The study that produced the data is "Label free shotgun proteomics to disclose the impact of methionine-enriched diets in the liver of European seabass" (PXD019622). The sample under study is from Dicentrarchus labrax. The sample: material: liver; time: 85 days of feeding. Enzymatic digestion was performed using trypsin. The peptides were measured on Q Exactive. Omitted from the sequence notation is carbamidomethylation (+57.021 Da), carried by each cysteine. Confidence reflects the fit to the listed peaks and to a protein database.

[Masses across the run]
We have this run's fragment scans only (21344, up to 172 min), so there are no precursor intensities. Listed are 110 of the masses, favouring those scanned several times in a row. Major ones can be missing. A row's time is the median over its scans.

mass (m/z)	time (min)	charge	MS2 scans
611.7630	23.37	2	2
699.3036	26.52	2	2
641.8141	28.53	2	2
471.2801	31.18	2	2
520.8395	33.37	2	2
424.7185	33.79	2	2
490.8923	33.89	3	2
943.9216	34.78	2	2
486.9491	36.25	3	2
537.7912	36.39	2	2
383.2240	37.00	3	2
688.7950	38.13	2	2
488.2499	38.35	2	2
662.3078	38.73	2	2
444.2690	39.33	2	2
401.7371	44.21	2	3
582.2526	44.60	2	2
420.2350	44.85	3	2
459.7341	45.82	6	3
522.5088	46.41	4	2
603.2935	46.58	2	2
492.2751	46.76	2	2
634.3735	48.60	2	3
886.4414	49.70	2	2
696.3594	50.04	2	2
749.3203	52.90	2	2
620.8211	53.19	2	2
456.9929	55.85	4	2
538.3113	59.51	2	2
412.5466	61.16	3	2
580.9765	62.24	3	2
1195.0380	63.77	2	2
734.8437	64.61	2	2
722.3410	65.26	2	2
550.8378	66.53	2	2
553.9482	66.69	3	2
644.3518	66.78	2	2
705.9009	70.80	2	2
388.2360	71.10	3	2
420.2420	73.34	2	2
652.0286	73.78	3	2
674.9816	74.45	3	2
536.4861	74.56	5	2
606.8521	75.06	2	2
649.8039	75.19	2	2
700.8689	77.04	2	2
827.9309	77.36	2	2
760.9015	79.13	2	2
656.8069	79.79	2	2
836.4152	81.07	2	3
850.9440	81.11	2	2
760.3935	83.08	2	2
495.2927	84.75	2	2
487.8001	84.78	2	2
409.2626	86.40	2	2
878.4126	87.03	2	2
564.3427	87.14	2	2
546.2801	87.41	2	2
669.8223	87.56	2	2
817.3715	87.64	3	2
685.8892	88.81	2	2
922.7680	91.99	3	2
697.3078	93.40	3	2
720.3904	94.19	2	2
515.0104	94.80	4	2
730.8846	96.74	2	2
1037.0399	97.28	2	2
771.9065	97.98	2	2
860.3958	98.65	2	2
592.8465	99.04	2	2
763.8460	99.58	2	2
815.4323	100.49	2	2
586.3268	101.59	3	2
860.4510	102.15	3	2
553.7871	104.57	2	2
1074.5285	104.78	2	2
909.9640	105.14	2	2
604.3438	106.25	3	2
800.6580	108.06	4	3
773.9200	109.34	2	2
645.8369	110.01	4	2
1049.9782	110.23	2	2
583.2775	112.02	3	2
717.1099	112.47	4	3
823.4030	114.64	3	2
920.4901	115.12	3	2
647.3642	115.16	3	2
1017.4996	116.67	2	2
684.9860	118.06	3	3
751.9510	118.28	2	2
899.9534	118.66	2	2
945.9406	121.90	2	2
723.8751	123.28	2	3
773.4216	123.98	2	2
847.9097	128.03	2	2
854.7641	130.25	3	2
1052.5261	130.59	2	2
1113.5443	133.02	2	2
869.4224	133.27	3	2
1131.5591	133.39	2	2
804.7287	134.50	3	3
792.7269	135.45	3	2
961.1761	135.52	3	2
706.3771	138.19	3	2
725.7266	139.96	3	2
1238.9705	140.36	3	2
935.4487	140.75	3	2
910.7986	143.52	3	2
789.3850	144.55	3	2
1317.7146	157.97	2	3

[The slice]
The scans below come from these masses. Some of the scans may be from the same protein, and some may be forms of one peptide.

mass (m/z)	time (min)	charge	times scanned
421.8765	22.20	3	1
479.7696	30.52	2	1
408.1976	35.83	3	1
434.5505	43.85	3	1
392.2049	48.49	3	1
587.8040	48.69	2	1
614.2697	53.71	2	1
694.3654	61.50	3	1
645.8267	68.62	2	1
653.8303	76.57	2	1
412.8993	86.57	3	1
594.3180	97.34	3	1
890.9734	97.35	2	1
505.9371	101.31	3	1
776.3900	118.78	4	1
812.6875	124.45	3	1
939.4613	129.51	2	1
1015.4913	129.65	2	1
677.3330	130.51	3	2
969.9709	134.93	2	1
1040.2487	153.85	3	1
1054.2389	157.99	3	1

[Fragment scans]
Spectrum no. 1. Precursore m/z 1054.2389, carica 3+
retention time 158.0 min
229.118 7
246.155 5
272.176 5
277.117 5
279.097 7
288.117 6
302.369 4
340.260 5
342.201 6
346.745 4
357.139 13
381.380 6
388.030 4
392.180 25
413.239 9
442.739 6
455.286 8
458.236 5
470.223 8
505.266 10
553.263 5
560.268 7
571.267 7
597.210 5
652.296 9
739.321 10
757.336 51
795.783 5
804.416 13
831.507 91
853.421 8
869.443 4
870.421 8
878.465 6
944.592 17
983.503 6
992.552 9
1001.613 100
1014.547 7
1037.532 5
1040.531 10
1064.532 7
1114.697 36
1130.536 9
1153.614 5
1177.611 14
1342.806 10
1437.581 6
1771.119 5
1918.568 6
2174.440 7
Peak annotations:
- int. DL, 229.118
- b2, 279.097
- int. TAD, 288.117
- int. LLL, 340.260
- int. DLL, 342.201
- int. PGSD, 357.139
- b3, 392.180
- int. LLAD, 413.239
- int. DLLL, 455.286
- int. PGSDL, 470.223
- b4, 505.266
- int. PGSDLT, 571.267
- b7, 804.416
- y7, 831.507
- y8, 944.592
- y19++, 992.552
- y9, 1001.613
- b9, 1014.547
- y10, 1114.697
- b10, 1177.611
- y12, 1342.806
Top hit: YDLLLADPLYPGSDLTADILGIPLVFSLR (prob. 90%)

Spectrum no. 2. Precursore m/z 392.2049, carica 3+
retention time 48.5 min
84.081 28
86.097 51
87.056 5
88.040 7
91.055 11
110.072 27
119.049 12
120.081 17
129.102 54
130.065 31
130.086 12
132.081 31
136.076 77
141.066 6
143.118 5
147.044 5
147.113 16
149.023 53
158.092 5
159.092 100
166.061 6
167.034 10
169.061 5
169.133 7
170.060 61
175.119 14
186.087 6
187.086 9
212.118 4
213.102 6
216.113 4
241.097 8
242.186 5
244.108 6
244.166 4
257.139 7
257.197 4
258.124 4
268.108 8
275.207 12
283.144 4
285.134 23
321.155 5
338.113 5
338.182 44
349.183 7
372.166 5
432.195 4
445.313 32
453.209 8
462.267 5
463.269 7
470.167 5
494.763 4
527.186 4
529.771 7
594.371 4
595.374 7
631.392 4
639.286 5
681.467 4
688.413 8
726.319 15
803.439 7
Peak annotations:
- Imm-K-NH3, 84.081
- Imm-L/I, 86.097
- Imm-N, 87.056
- Imm-D, 88.040
- y1-H2O, 129.102
- y1-NH3, 130.086
- y1, 147.113
- Imm-W, 159.092
- y2-H2O, 257.197
- b2, 258.124
- y2, 275.207
- b3, 372.166
- y4, 445.313
- b4-NH3, 470.167
- y9++, 494.763
- b5-NH3, 527.186
- y5, 631.392
- y6, 688.413
- y7, 803.439
Top hit: WANDGWGLKK (prob. 99%)

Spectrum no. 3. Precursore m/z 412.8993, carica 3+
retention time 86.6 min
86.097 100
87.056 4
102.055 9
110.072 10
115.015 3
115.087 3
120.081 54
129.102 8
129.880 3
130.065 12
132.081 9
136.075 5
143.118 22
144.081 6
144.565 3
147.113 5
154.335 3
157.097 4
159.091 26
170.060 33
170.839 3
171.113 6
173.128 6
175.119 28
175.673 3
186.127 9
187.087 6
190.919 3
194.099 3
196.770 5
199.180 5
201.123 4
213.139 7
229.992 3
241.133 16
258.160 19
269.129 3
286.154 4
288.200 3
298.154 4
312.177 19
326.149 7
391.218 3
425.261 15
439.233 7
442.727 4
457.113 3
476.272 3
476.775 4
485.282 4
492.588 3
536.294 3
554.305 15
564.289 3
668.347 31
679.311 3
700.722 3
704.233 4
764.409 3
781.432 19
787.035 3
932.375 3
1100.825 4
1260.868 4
Peak annotations:
- Imm-L/I, 86.097
- Imm-N, 87.056
- Imm-E, 102.055
- Imm-H, 110.072
- int. VG-CO, 129.102
- int. GL-CO, 143.118
- int. VG, 157.097
- Imm-W, 159.091
- int. GL, 171.113
- y1, 175.119
- a2, 258.160
- b2, 286.154
- y2, 312.177
- y6++, 391.218
- y3, 425.261
- y8++, 476.272
- y8++ M+1, 476.775
- y4-H2O, 536.294
- y4, 554.305
- y5, 668.347
- y6-NH3, 764.409
- y6, 781.432
Top hit: WVGLLNELHR (prob. 99%)

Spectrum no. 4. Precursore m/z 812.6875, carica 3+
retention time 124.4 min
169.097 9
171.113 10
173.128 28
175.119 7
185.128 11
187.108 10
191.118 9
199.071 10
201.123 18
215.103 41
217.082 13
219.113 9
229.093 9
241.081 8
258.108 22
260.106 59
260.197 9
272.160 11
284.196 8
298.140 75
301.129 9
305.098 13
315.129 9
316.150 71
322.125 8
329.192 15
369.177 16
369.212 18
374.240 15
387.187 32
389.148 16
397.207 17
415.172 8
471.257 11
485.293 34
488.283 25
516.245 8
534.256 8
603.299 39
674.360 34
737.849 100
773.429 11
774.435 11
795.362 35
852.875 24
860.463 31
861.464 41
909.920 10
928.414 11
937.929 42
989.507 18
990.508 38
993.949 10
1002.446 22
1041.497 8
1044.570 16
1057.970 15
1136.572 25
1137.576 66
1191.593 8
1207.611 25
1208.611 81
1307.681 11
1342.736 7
Peak annotations: no assignments
Top hit: unidentified

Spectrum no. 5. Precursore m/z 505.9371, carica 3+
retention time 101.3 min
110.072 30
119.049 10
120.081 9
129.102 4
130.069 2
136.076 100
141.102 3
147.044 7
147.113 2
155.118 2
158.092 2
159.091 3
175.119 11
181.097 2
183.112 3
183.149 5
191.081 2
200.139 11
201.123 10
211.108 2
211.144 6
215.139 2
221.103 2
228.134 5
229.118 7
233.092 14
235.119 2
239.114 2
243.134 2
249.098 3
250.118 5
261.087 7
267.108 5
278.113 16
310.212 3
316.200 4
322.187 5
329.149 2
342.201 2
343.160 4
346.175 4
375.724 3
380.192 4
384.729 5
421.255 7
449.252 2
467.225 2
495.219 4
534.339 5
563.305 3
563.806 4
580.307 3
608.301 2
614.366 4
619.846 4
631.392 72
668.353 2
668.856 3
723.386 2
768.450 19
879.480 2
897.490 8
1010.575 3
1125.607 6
Peak annotations:
- Imm-H, 110.072
- Imm-F, 120.081
- Imm-Y, 136.076
- y1-NH3, 158.092
- y1, 175.119
- int. PL-CO, 183.149
- int. NI-CO, 200.139
- int. ID-CO, 201.123
- int. PL, 211.144
- int. LE-CO, 215.139
- int. NI, 228.134
- int. ID, 229.118
- int. HP, 235.119
- int. EH-CO, 239.114
- int. LE, 243.134
- int. EH-H2O, 249.098
- a2, 250.118
- b2-NH3, 261.087
- int. EH, 267.108
- b2, 278.113
- int. PLV, 310.212
- y5++, 316.200
- y2, 322.187
- int. IDL, 342.201
- int. NID, 343.160
- int. LEH, 380.192
- y6++, 384.729
- y3, 421.255
- y7++, 449.252
- int. DLEH, 495.219
- y4, 534.339
- y9++, 563.305
- y9++ M+1, 563.806
- y5-NH3, 614.366
- y10++, 619.846
- y5, 631.392
- y11-NH3++, 668.353
- y11-NH3++ M+1, 668.856
- y6, 768.450
- y7-H2O, 879.480
- y7, 897.490
- y8, 1010.575
- y9, 1125.607
Top hit: YNIDLEHPLVFR (prob. 99%)

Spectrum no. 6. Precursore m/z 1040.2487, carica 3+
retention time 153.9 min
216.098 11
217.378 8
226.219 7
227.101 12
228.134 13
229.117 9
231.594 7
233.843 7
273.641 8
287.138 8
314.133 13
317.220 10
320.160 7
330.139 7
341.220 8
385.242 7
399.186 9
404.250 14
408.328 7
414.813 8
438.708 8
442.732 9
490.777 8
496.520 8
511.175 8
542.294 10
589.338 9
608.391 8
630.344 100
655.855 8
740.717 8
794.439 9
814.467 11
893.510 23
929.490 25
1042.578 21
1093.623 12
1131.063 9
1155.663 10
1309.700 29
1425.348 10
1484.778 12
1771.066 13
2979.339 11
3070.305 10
Peak annotations:
- int. SQ, 216.098
- int. PE, 227.101
- int. NL, 228.134
- int. DL, 229.117
- int. PES, 314.133
- y3, 317.220
- int. SQN, 330.139
- int. NLI, 341.220
- y4, 404.250
- y6, 630.344
- b8, 794.439
- y8, 814.467
- b9, 893.510
- y9, 929.490
- y10, 1042.578
- b11, 1093.623
- y11, 1155.663
- b13, 1309.700
Top hit: LPENLGGLVSLTDLLVSQNLIDALPESIGK (prob. 90%)

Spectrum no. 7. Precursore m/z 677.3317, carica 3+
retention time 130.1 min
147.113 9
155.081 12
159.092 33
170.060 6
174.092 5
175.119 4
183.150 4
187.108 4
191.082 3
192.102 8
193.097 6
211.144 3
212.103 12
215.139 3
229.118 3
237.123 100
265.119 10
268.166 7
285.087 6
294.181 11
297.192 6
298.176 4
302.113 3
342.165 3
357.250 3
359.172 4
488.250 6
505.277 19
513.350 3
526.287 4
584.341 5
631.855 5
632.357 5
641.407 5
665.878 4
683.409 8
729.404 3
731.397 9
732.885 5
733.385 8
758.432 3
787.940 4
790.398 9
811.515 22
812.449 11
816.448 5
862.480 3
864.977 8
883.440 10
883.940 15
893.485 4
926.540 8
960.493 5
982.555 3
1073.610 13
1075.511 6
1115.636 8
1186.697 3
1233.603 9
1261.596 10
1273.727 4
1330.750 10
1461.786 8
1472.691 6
Peak annotations:
- y1, 147.113
- Imm-W, 159.092
- int. LP-CO, 183.150
- int. LP, 211.144
- int. PN, 212.103
- a2, 237.123
- b2, 265.119
- y2, 294.181
- int. WD, 302.113
- int. PNF, 359.172
- y4-NH3, 488.250
- y4, 505.277
- y10++, 631.855
- y10++ M+1, 632.357
- y12++, 732.885
- y12++ M+1, 733.385
- y13++, 790.398
- y7, 862.480
- y14++, 883.440
- y14++ M+1, 883.940
- y9, 1115.636
Top hit: TYWDSDFPRPFLPNFK (prob. 99%)

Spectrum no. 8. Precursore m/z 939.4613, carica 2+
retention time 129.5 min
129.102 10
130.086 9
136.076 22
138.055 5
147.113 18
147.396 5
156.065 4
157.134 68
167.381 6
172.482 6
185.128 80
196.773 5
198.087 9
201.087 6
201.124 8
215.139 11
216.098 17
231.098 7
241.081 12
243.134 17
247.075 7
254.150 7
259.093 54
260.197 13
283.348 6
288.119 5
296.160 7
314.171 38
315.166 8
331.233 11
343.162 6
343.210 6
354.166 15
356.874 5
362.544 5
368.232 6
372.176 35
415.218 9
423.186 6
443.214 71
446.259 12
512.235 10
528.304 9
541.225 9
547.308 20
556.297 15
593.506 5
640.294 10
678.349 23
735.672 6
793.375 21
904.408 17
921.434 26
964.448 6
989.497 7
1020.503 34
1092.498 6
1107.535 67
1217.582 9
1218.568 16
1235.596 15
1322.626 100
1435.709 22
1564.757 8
Peak annotations:
- y1-H2O, 129.102
- y1-NH3, 130.086
- y1, 147.113
- a2, 157.134
- b2, 185.128
- int. SQ-H2O, 198.087
- int. IS, 201.124
- int. LE-CO, 215.139
- int. SQ, 216.098
- int. EE-CO, 231.098
- int. EE-H2O, 241.081
- int. LE, 243.134
- int. DM, 247.075
- int. EE, 259.093
- y2, 260.197
- int. TDA, 288.119
- b3-H2O, 296.160
- b3, 314.171
- int. QSV, 315.166
- y3, 331.233
- int. VQD, 343.162
- int. LEE-H2O, 354.166
- int. LEE, 372.176
- a4, 415.218
- b4, 443.214
- y4, 446.259
- a5, 528.304
- y5, 547.308
- b5, 556.297
- y6, 678.349
- y7, 793.375
- y8-NH3, 904.408
- y8, 921.434
- y9, 1020.503
- y10, 1107.535
- y11-H2O, 1217.582
- y11-NH3, 1218.568
- y11, 1235.596
- y12, 1322.626
- y13, 1435.709
- y14, 1564.757
Top hit: ALEEISQSVQDMTDALK (prob. 99%)

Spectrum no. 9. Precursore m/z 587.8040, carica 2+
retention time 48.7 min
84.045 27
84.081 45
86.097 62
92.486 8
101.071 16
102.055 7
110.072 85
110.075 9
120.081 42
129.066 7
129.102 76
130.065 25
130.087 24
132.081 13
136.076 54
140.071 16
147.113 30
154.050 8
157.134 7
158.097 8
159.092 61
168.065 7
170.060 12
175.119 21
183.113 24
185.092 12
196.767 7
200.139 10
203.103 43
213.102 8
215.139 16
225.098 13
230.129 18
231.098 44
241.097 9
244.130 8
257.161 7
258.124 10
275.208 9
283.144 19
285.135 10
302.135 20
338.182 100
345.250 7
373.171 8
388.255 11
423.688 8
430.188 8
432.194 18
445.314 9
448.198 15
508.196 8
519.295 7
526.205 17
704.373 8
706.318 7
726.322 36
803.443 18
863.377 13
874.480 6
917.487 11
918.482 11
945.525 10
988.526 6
Same neutral mass as scan 2, in a different charge state and at about the same time. The peaks in common include that scan's b2, y1, y2, y4 and y7.
Peak annotations:
- Imm-K-NH3, 84.081
- Imm-L/I, 86.097
- y1-H2O, 129.102
- y1-NH3, 130.087
- y1, 147.113
- Imm-W, 159.092
- a2, 230.129
- b2, 258.124
- y2, 275.208
- y4, 445.314
- b5-H2O, 526.205
- y7, 803.443
- y8, 917.487
- y8 M+1, 918.482
- y9, 988.526
Top hit: WANDGWGLKK (prob. 99%)

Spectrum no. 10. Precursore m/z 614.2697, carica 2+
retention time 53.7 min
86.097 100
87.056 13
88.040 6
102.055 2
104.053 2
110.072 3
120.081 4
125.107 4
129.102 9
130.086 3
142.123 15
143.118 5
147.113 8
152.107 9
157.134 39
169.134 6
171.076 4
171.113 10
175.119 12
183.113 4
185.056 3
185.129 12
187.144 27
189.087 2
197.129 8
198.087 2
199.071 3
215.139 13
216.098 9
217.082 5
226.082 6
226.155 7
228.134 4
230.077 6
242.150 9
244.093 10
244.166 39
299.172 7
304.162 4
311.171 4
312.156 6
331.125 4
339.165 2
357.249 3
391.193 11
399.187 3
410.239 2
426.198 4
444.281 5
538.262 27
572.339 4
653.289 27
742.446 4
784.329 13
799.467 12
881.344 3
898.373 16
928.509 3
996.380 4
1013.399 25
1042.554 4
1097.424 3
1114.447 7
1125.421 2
Peak annotations:
- Imm-L/I, 86.097
- Imm-N, 87.056
- Imm-D, 88.040
- Imm-E, 102.055
- Imm-M, 104.053
- Imm-F, 120.081
- y1, 175.119
- a2, 187.144
- int. TD-CO, 189.087
- b2-H2O, 197.129
- int. TD-H2O, 199.071
- b2, 215.139
- int. TD, 217.082
- int. DN, 230.077
- y2, 304.162
- b3-H2O, 312.156
- int. TDN, 331.125
- y3, 391.193
- b4-H2O, 426.198
- y4, 538.262
- y5, 653.289
- y6, 784.329
- y7-NH3, 881.344
- y7, 898.373
- y8-NH3, 996.380
- y8, 1013.399
- y9-NH3, 1097.424
- y9, 1114.447
Top hit: LTDNMDFSER (prob. 99%)
Likely interfering peptide: ALNEGGLQSIPK, 2+, precursor 613.84. Ions: y1 147.113, b2 185.129, y2 244.166, b3 299.172, y3 357.249, y4 444.281, y5 572.339, y7 742.446, y8 799.467, y9 928.509, y10 1042.554

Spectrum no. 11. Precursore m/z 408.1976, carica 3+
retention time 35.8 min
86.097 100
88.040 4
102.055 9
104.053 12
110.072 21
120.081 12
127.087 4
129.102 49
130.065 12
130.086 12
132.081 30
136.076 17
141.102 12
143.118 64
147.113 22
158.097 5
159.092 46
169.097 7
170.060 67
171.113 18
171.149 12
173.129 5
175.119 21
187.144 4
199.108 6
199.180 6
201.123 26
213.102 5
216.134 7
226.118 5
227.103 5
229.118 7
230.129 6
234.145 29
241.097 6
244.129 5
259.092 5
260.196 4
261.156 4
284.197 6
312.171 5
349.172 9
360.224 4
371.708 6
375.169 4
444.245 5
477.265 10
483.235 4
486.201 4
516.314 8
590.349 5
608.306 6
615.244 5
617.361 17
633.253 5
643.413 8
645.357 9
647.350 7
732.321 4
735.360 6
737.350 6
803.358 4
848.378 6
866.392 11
Peak annotations:
- Imm-D, 88.040
- Imm-E, 102.055
- Imm-M, 104.053
- y1-H2O, 129.102
- y1-NH3, 130.086
- y1, 147.113
- Imm-W, 159.092
- y2-H2O, 216.134
- a2, 230.129
- y2, 234.145
- y3, 349.172
- int. MKD, 375.169
- y4, 477.265
- y8++, 483.235
- y5, 608.306
- y6, 737.350
- y7-H2O, 848.378
- y7, 866.392
Top hit: WAVEEMKDSK (prob. 99%)

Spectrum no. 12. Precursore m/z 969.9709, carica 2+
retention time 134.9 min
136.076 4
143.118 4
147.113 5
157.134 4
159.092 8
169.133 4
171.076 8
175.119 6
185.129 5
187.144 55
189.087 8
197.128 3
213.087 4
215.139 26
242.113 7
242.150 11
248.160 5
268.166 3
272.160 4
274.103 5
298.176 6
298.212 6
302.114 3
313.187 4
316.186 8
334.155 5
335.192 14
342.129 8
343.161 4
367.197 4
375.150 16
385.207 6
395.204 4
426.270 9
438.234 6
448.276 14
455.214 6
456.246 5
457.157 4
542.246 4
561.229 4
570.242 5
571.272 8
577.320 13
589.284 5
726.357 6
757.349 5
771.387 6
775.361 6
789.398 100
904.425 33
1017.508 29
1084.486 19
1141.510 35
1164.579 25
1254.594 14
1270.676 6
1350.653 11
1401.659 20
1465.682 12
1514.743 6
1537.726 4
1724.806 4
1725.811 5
Peak annotations:
- y1, 147.113
- Imm-W, 159.092
- int. TS-H2O, 171.076
- a2, 187.144
- int. TS, 189.087
- b2-H2O, 197.128
- int. DP, 213.087
- b2, 215.139
- y2, 248.160
- int. SAD, 274.103
- b3-H2O, 298.176
- int. DW, 302.114
- b3, 316.186
- int. WF, 334.155
- y3, 335.192
- int. PDE, 342.129
- int. TSAD, 375.150
- b4-H2O, 385.207
- y4, 448.276
- int. PDEL, 455.214
- b5-H2O, 456.246
- int. DPDE, 457.157
- int. PDELS, 542.246
- b6-H2O, 571.272
- y5, 577.320
- b6, 589.284
- b7-H2O, 757.349
- y7-H2O, 771.387
- b7, 775.361
- y7, 789.398
- y8, 904.425
- y9, 1017.508
- y10, 1164.579
- y11, 1350.653
- y12, 1465.682
- y15, 1724.806
- y15 M+1, 1725.811
Top hit: TITSADWFLDPDELSTK (prob. 99%)
Likely interfering peptide: LALQIFLGPCTPYQYR, 2+, precursor 970.51. Ions: y1 175.119, b2 185.129, b3 298.212, b4 426.270, y5 726.357, y8 1084.486, y9 1141.510, y10 1254.594, y11 1401.659, y12 1514.743

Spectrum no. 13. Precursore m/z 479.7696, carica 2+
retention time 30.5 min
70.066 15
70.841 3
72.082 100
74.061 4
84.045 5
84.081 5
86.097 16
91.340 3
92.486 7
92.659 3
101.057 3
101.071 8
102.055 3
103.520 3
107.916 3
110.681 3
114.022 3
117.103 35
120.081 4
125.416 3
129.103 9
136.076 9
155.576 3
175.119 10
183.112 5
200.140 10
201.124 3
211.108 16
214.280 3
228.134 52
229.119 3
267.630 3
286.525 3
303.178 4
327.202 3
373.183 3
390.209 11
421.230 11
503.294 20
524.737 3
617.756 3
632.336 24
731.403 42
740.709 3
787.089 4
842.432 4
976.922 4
Peak annotations:
- Imm-V, 72.082
- Imm-E-H2O, 84.045
- Imm-L/I, 86.097
- Imm-Q, 101.071
- Imm-E, 102.055
- y1, 175.119
- int. LS-H2O, 183.112
- a2, 200.140
- int. LS, 201.124
- b2-NH3, 211.108
- b2, 228.134
- int. VE, 229.119
- y2, 303.178
- b3, 327.202
- y3-NH3, 373.183
- y3, 390.209
- y7-H2O++, 421.230
- y4, 503.294
- y5, 632.336
- y6, 731.403
- y7-NH3, 842.432
Top hit: VQVELSQR (prob. 99%)

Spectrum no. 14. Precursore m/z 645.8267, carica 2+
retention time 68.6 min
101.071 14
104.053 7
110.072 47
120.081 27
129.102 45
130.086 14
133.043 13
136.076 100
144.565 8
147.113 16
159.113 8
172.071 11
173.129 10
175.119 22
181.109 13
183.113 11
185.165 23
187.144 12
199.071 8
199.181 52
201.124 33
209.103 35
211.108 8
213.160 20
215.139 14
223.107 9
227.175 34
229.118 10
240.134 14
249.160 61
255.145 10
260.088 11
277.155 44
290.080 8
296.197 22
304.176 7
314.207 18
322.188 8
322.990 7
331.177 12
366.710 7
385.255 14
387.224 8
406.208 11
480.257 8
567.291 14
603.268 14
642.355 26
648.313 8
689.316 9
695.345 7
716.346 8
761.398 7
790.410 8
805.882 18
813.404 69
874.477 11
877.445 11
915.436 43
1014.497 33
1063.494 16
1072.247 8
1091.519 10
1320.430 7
Peak annotations:
- Imm-Q, 101.071
- Imm-F, 120.081
- Imm-Y, 136.076
- y1, 175.119
- a2, 249.160
- b2, 277.155
- y3-NH3, 406.208
- y4, 480.257
- y5, 567.291
- y6, 695.345
- y8, 915.436
- y9, 1014.497
Top hit: LYVGYQSGFTR (prob. 99%)

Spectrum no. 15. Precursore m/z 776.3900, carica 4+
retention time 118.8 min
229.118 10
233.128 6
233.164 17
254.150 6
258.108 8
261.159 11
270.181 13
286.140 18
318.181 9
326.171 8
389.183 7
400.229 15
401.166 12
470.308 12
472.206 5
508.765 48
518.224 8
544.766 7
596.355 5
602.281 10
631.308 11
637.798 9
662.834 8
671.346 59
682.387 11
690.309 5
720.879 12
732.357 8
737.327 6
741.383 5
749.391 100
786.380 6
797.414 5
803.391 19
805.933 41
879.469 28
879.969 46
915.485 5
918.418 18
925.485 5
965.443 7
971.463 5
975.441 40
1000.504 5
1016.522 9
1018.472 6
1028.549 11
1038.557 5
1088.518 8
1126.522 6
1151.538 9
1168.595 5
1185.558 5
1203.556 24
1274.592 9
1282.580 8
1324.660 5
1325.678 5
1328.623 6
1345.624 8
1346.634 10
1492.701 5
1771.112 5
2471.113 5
Peak annotations:
- b2, 229.118
- b3, 326.171
- b14++, 749.391
- b15-NH3++, 797.414
- y13++, 803.391
- b15++, 805.933
- y12, 1492.701
Top hit: IDPSLGMIDAIKENLPHSRDYM(+15.99)SVQTR (prob. 25%)

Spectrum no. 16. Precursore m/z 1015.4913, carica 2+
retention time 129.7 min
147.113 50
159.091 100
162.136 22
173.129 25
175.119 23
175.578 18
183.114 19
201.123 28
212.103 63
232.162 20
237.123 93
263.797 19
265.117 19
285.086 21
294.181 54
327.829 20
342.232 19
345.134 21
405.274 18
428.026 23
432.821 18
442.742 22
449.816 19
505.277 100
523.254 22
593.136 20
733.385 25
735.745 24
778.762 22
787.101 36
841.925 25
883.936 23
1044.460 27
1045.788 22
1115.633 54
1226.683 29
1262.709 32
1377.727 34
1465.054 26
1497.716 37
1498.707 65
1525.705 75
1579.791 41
The same neutral mass as scan 7, in a different charge state and at about the same time. Recurring here: that scan's b2, y1, y2, y4 and y9.
Peak annotations:
- y1, 147.113
- Imm-W, 159.091
- int. PN, 212.103
- a2, 237.123
- b2, 265.117
- y2, 294.181
- y4, 505.277
- y9, 1115.633
- y10, 1262.709
- y11, 1377.727
- a12, 1497.716
- b12, 1525.705
- y13, 1579.791
Top hit: TYWDSDFPRPFLPNFK (prob. 99%)

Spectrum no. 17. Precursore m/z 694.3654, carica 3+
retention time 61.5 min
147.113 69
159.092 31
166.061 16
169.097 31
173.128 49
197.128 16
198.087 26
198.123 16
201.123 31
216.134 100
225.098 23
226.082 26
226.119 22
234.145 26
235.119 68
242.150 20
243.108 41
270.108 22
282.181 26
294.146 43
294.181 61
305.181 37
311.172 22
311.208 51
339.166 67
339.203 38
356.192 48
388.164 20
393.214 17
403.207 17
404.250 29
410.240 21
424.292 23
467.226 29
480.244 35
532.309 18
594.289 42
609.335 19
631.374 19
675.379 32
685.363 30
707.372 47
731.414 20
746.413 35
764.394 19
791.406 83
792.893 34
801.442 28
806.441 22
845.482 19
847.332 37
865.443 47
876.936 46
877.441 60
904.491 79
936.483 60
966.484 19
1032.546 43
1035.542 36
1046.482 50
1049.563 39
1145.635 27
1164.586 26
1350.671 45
Peak annotations:
- y1, 147.113
- Imm-W, 159.092
- a2, 173.128
- b2, 201.123
- y2, 294.181
- b3-H2O, 311.208
- int. PAPH, 403.207
- y4, 480.244
- y5, 594.289
- y6, 707.372
- b7, 731.414
- y14++, 792.893
- y7, 806.441
- y16++, 876.936
- y16++ M+1, 877.441
- y10, 1035.542
- y11, 1164.586
- y12, 1350.671
Top hit: ISKPAPHWEGTAVINGEFK (prob. 99%)

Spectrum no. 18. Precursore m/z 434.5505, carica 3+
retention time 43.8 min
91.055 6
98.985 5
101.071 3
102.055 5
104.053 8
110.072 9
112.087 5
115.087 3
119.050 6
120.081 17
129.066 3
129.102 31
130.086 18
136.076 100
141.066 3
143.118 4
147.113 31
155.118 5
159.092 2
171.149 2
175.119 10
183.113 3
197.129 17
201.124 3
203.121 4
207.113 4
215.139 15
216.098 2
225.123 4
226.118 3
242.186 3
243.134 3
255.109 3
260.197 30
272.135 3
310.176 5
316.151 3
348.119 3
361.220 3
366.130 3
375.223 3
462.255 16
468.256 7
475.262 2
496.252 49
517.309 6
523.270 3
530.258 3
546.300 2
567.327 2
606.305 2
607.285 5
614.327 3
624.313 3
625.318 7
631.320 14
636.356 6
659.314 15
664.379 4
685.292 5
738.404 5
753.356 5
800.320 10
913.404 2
Peak annotations:
- a1, 102.055
- Imm-R-NH3, 112.087
- y1-H2O, 129.102
- y1-NH3, 130.086
- Imm-Y, 136.076
- y1, 147.113
- a2, 215.139
- b2-H2O, 225.123
- y2-H2O, 242.186
- b2, 243.134
- y2, 260.197
- int. DR, 272.135
- int. SDI, 316.151
- int. YSD-H2O, 348.119
- int. YSD, 366.130
- y3, 375.223
- y4, 462.255
- b4-H2O, 496.252
- y8++, 530.258
- y5, 625.318
- b5-H2O, 659.314
Top hit: ELDRYYSDIK (prob. 98%)

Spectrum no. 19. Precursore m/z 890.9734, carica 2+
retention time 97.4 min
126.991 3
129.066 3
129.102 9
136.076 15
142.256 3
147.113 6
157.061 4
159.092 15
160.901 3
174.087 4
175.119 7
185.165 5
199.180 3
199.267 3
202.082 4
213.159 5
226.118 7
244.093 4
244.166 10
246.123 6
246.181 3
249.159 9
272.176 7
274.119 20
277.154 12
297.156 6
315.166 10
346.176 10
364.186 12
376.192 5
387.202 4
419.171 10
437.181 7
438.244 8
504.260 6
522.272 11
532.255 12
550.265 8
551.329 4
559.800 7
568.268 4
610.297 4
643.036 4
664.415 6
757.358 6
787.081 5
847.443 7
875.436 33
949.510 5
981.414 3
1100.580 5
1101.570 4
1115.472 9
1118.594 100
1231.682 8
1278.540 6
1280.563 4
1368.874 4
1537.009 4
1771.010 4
Peak annotations:
- y1-H2O, 129.102
- Imm-Y, 136.076
- y1, 147.113
- Imm-W, 159.092
- int. PQ, 226.118
- y2, 244.166
- int. SW-CO, 246.123
- a2, 249.159
- int. SW, 274.119
- b2, 277.154
- b3-H2O, 346.176
- b3, 364.186
- int. SWI, 387.202
- int. YSW-H2O, 419.171
- int. YSW, 437.181
- y4, 438.244
- a4, 522.272
- b4-H2O, 532.255
- b4, 550.265
- y5, 551.329
- y10++, 559.800
- int. PQNDL, 568.268
- y6, 664.415
- y10-H2O, 1100.580
- y10-NH3, 1101.570
- y10, 1118.594
- y11, 1231.682
Top hit: IYSWIPQNDLLGHPK (prob. 99%)

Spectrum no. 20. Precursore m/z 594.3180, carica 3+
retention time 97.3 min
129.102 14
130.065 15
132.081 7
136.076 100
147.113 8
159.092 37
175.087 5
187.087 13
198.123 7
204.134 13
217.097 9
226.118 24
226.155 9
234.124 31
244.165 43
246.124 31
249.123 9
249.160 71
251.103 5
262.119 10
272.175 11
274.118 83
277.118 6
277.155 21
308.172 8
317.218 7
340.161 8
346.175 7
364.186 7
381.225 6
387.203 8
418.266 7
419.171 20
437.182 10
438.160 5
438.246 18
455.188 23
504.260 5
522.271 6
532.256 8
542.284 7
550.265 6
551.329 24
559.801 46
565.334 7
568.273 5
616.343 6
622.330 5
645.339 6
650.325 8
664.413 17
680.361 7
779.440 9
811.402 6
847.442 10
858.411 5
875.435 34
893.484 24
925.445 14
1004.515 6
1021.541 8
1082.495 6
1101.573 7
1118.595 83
The same neutral mass as scan 19, at another charge and at about the same time. Shared peaks include that scan's b4, y1, y2, y4, y5, y6, y10 and y10++.
Peak annotations:
- y1-H2O, 129.102
- Imm-Y, 136.076
- y1, 147.113
- Imm-W, 159.092
- int. PQ-CO, 198.123
- int. PQ, 226.118
- y2-H2O, 226.155
- y2, 244.165
- int. SW-CO, 246.124
- a2, 249.160
- int. YS, 251.103
- int. SW, 274.118
- b2, 277.155
- int. LGH, 308.172
- int. PQN, 340.161
- b3-H2O, 346.175
- b3, 364.186
- y3, 381.225
- int. SWI, 387.203
- int. YSW-H2O, 419.171
- int. YSW, 437.182
- y4, 438.246
- int. PQND, 455.188
- a4, 522.271
- b4-H2O, 532.256
- b4, 550.265
- y5, 551.329
- y10++, 559.801
- int. PQNDL, 568.273
- y11++, 616.343
- b5-H2O, 645.339
- y6, 664.413
- y7, 779.440
- y8, 893.484
- y9-NH3, 1004.515
- y9, 1021.541
- y10-NH3, 1101.573
- y10, 1118.595
Top hit: IYSWIPQNDLLGHPK (prob. 99%)

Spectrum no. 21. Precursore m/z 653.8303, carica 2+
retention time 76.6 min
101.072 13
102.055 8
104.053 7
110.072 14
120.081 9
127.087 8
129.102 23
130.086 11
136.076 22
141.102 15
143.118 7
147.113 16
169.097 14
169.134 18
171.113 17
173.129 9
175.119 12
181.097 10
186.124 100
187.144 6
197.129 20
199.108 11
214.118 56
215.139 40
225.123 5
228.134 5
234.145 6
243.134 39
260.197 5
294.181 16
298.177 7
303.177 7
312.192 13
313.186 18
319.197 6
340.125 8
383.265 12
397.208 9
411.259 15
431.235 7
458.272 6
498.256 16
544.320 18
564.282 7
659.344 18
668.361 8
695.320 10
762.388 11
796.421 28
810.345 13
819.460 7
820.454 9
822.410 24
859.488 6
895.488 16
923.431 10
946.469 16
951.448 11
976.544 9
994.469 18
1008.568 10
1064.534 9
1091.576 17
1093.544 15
Peak annotations:
- Imm-M, 104.053
- y1-H2O, 129.102
- y1-NH3, 130.086
- y1, 147.113
- a2, 186.124
- b2, 214.118
- b3, 313.186
- y3, 319.197
- int. VVAL, 383.265
- y5, 564.282
- y6, 695.320
- y7, 810.345
- y8, 923.431
- y9, 994.469
- y10, 1093.544
Top hit: NVVALDMNMATK (prob. 99%)

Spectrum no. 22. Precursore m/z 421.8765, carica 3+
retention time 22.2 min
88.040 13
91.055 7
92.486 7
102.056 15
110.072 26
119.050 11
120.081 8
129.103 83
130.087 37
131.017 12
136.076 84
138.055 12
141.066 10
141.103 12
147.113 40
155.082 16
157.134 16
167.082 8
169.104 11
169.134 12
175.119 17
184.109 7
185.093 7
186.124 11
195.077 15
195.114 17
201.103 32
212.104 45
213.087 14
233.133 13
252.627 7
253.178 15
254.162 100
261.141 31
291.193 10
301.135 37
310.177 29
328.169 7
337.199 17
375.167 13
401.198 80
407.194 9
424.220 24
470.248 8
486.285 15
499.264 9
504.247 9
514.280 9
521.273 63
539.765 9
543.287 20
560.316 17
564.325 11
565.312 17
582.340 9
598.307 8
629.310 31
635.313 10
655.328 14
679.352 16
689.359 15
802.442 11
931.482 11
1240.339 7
Peak annotations:
- Imm-D, 88.040
- y1-H2O, 129.103
- y1-NH3, 130.087
- Imm-Y, 136.076
- y1, 147.113
- int. NP-CO, 184.109
- b3++, 201.103
- int. NP, 212.104
- y4-NH3++, 252.627
- b2, 254.162
- y4++, 261.141
- y2, 310.177
- b3-CH4SO, 337.199
- int. PNY, 375.167
- b3, 401.198
- y3-NH3, 407.194
- y3, 424.220
- a4, 486.285
- y4-NH3, 504.247
- b4, 514.280
- y4, 521.273
- b5-CH4SO, 565.312
- b5, 629.310
- y5, 635.313
- b6-CH4SO, 679.352
Top hit: RPM(+15.99)IDNPNYK (prob. 99%)

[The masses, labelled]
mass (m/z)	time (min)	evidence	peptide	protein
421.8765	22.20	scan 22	RPM(+15.99)IDNPNYK	canx
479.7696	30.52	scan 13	VQVELSQR	Apolipoprotein A-IV (A0A8C4DA12)
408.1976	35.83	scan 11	WAVEEMKDSK	canx
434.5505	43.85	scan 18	ELDRYYSDIK	UDP-glucuronosyltransferase (A0A8C4DCV4)
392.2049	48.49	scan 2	WANDGWGLKK	canx
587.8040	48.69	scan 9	WANDGWGLKK	canx
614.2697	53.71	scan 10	LTDNMDFSER	UDP-glucuronosyltransferase (A0A8C4DCV4)
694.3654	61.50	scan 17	ISKPAPHWEGTAVINGEFK	prdx4
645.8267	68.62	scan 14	LYVGYQSGFTR	cdc42bpab
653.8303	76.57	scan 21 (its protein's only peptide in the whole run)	NVVALDMNMATK	ldlra (rests on one peptide)
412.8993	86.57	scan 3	WVGLLNELHR	cdc42bpab
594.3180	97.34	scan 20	IYSWIPQNDLLGHPK	UDP-glucuronosyltransferase (A0A8C4DCV4)
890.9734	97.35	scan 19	IYSWIPQNDLLGHPK	UDP-glucuronosyltransferase (A0A8C4DCV4)
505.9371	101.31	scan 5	YNIDLEHPLVFR	itga9
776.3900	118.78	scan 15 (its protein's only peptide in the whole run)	IDPSLGMIDAIKENLPHSRDYM(+15.99)SVQTR (only a guess)	cpt1b, if the peptide is right (rests on one peptide)
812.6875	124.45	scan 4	not assigned	-
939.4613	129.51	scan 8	ALEEISQSVQDMTDALK	ido1
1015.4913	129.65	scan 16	TYWDSDFPRPFLPNFK	a variant or close relative of UDP-glucuronosyltransferase (A0A8C4DCV4)
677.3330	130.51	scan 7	TYWDSDFPRPFLPNFK	a variant or close relative of UDP-glucuronosyltransferase (A0A8C4DCV4)
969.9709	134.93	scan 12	TITSADWFLDPDELSTK	Kynurenine--oxoglutarate transaminase 3 (A0A8C4DEV6)
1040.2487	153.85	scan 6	LPENLGGLVSLTDLLVSQNLIDALPESIGK	Leucine rich repeat containing 1 (A0A8C4IBK8)
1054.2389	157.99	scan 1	YDLLLADPLYPGSDLTADILGIPLVFSLR	a variant or close relative of UDP-glucuronosyltransferase (A0A8C4DCV4)

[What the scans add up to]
- Scans 1, 7, 10, 16, 18, 19 and 20: 5 peptides of UDP-glucuronosyltransferase (A0A8C4DCV4) or of its close relatives.
- Scans 2, 9, 11 and 22: 3 peptides of Calnexin (canx, A0A8C4NQV1). These scans cover residues 125-134, 392-401 and 471-480 of its 662 residues.
- Scans 3 and 14: 2 peptides of Serine/threonine-protein kinase MRCK alpha (cdc42bpab, A0A8C4FBB0). These scans cover residues 1211-1220 and 1391-1401 of its 1809 residues.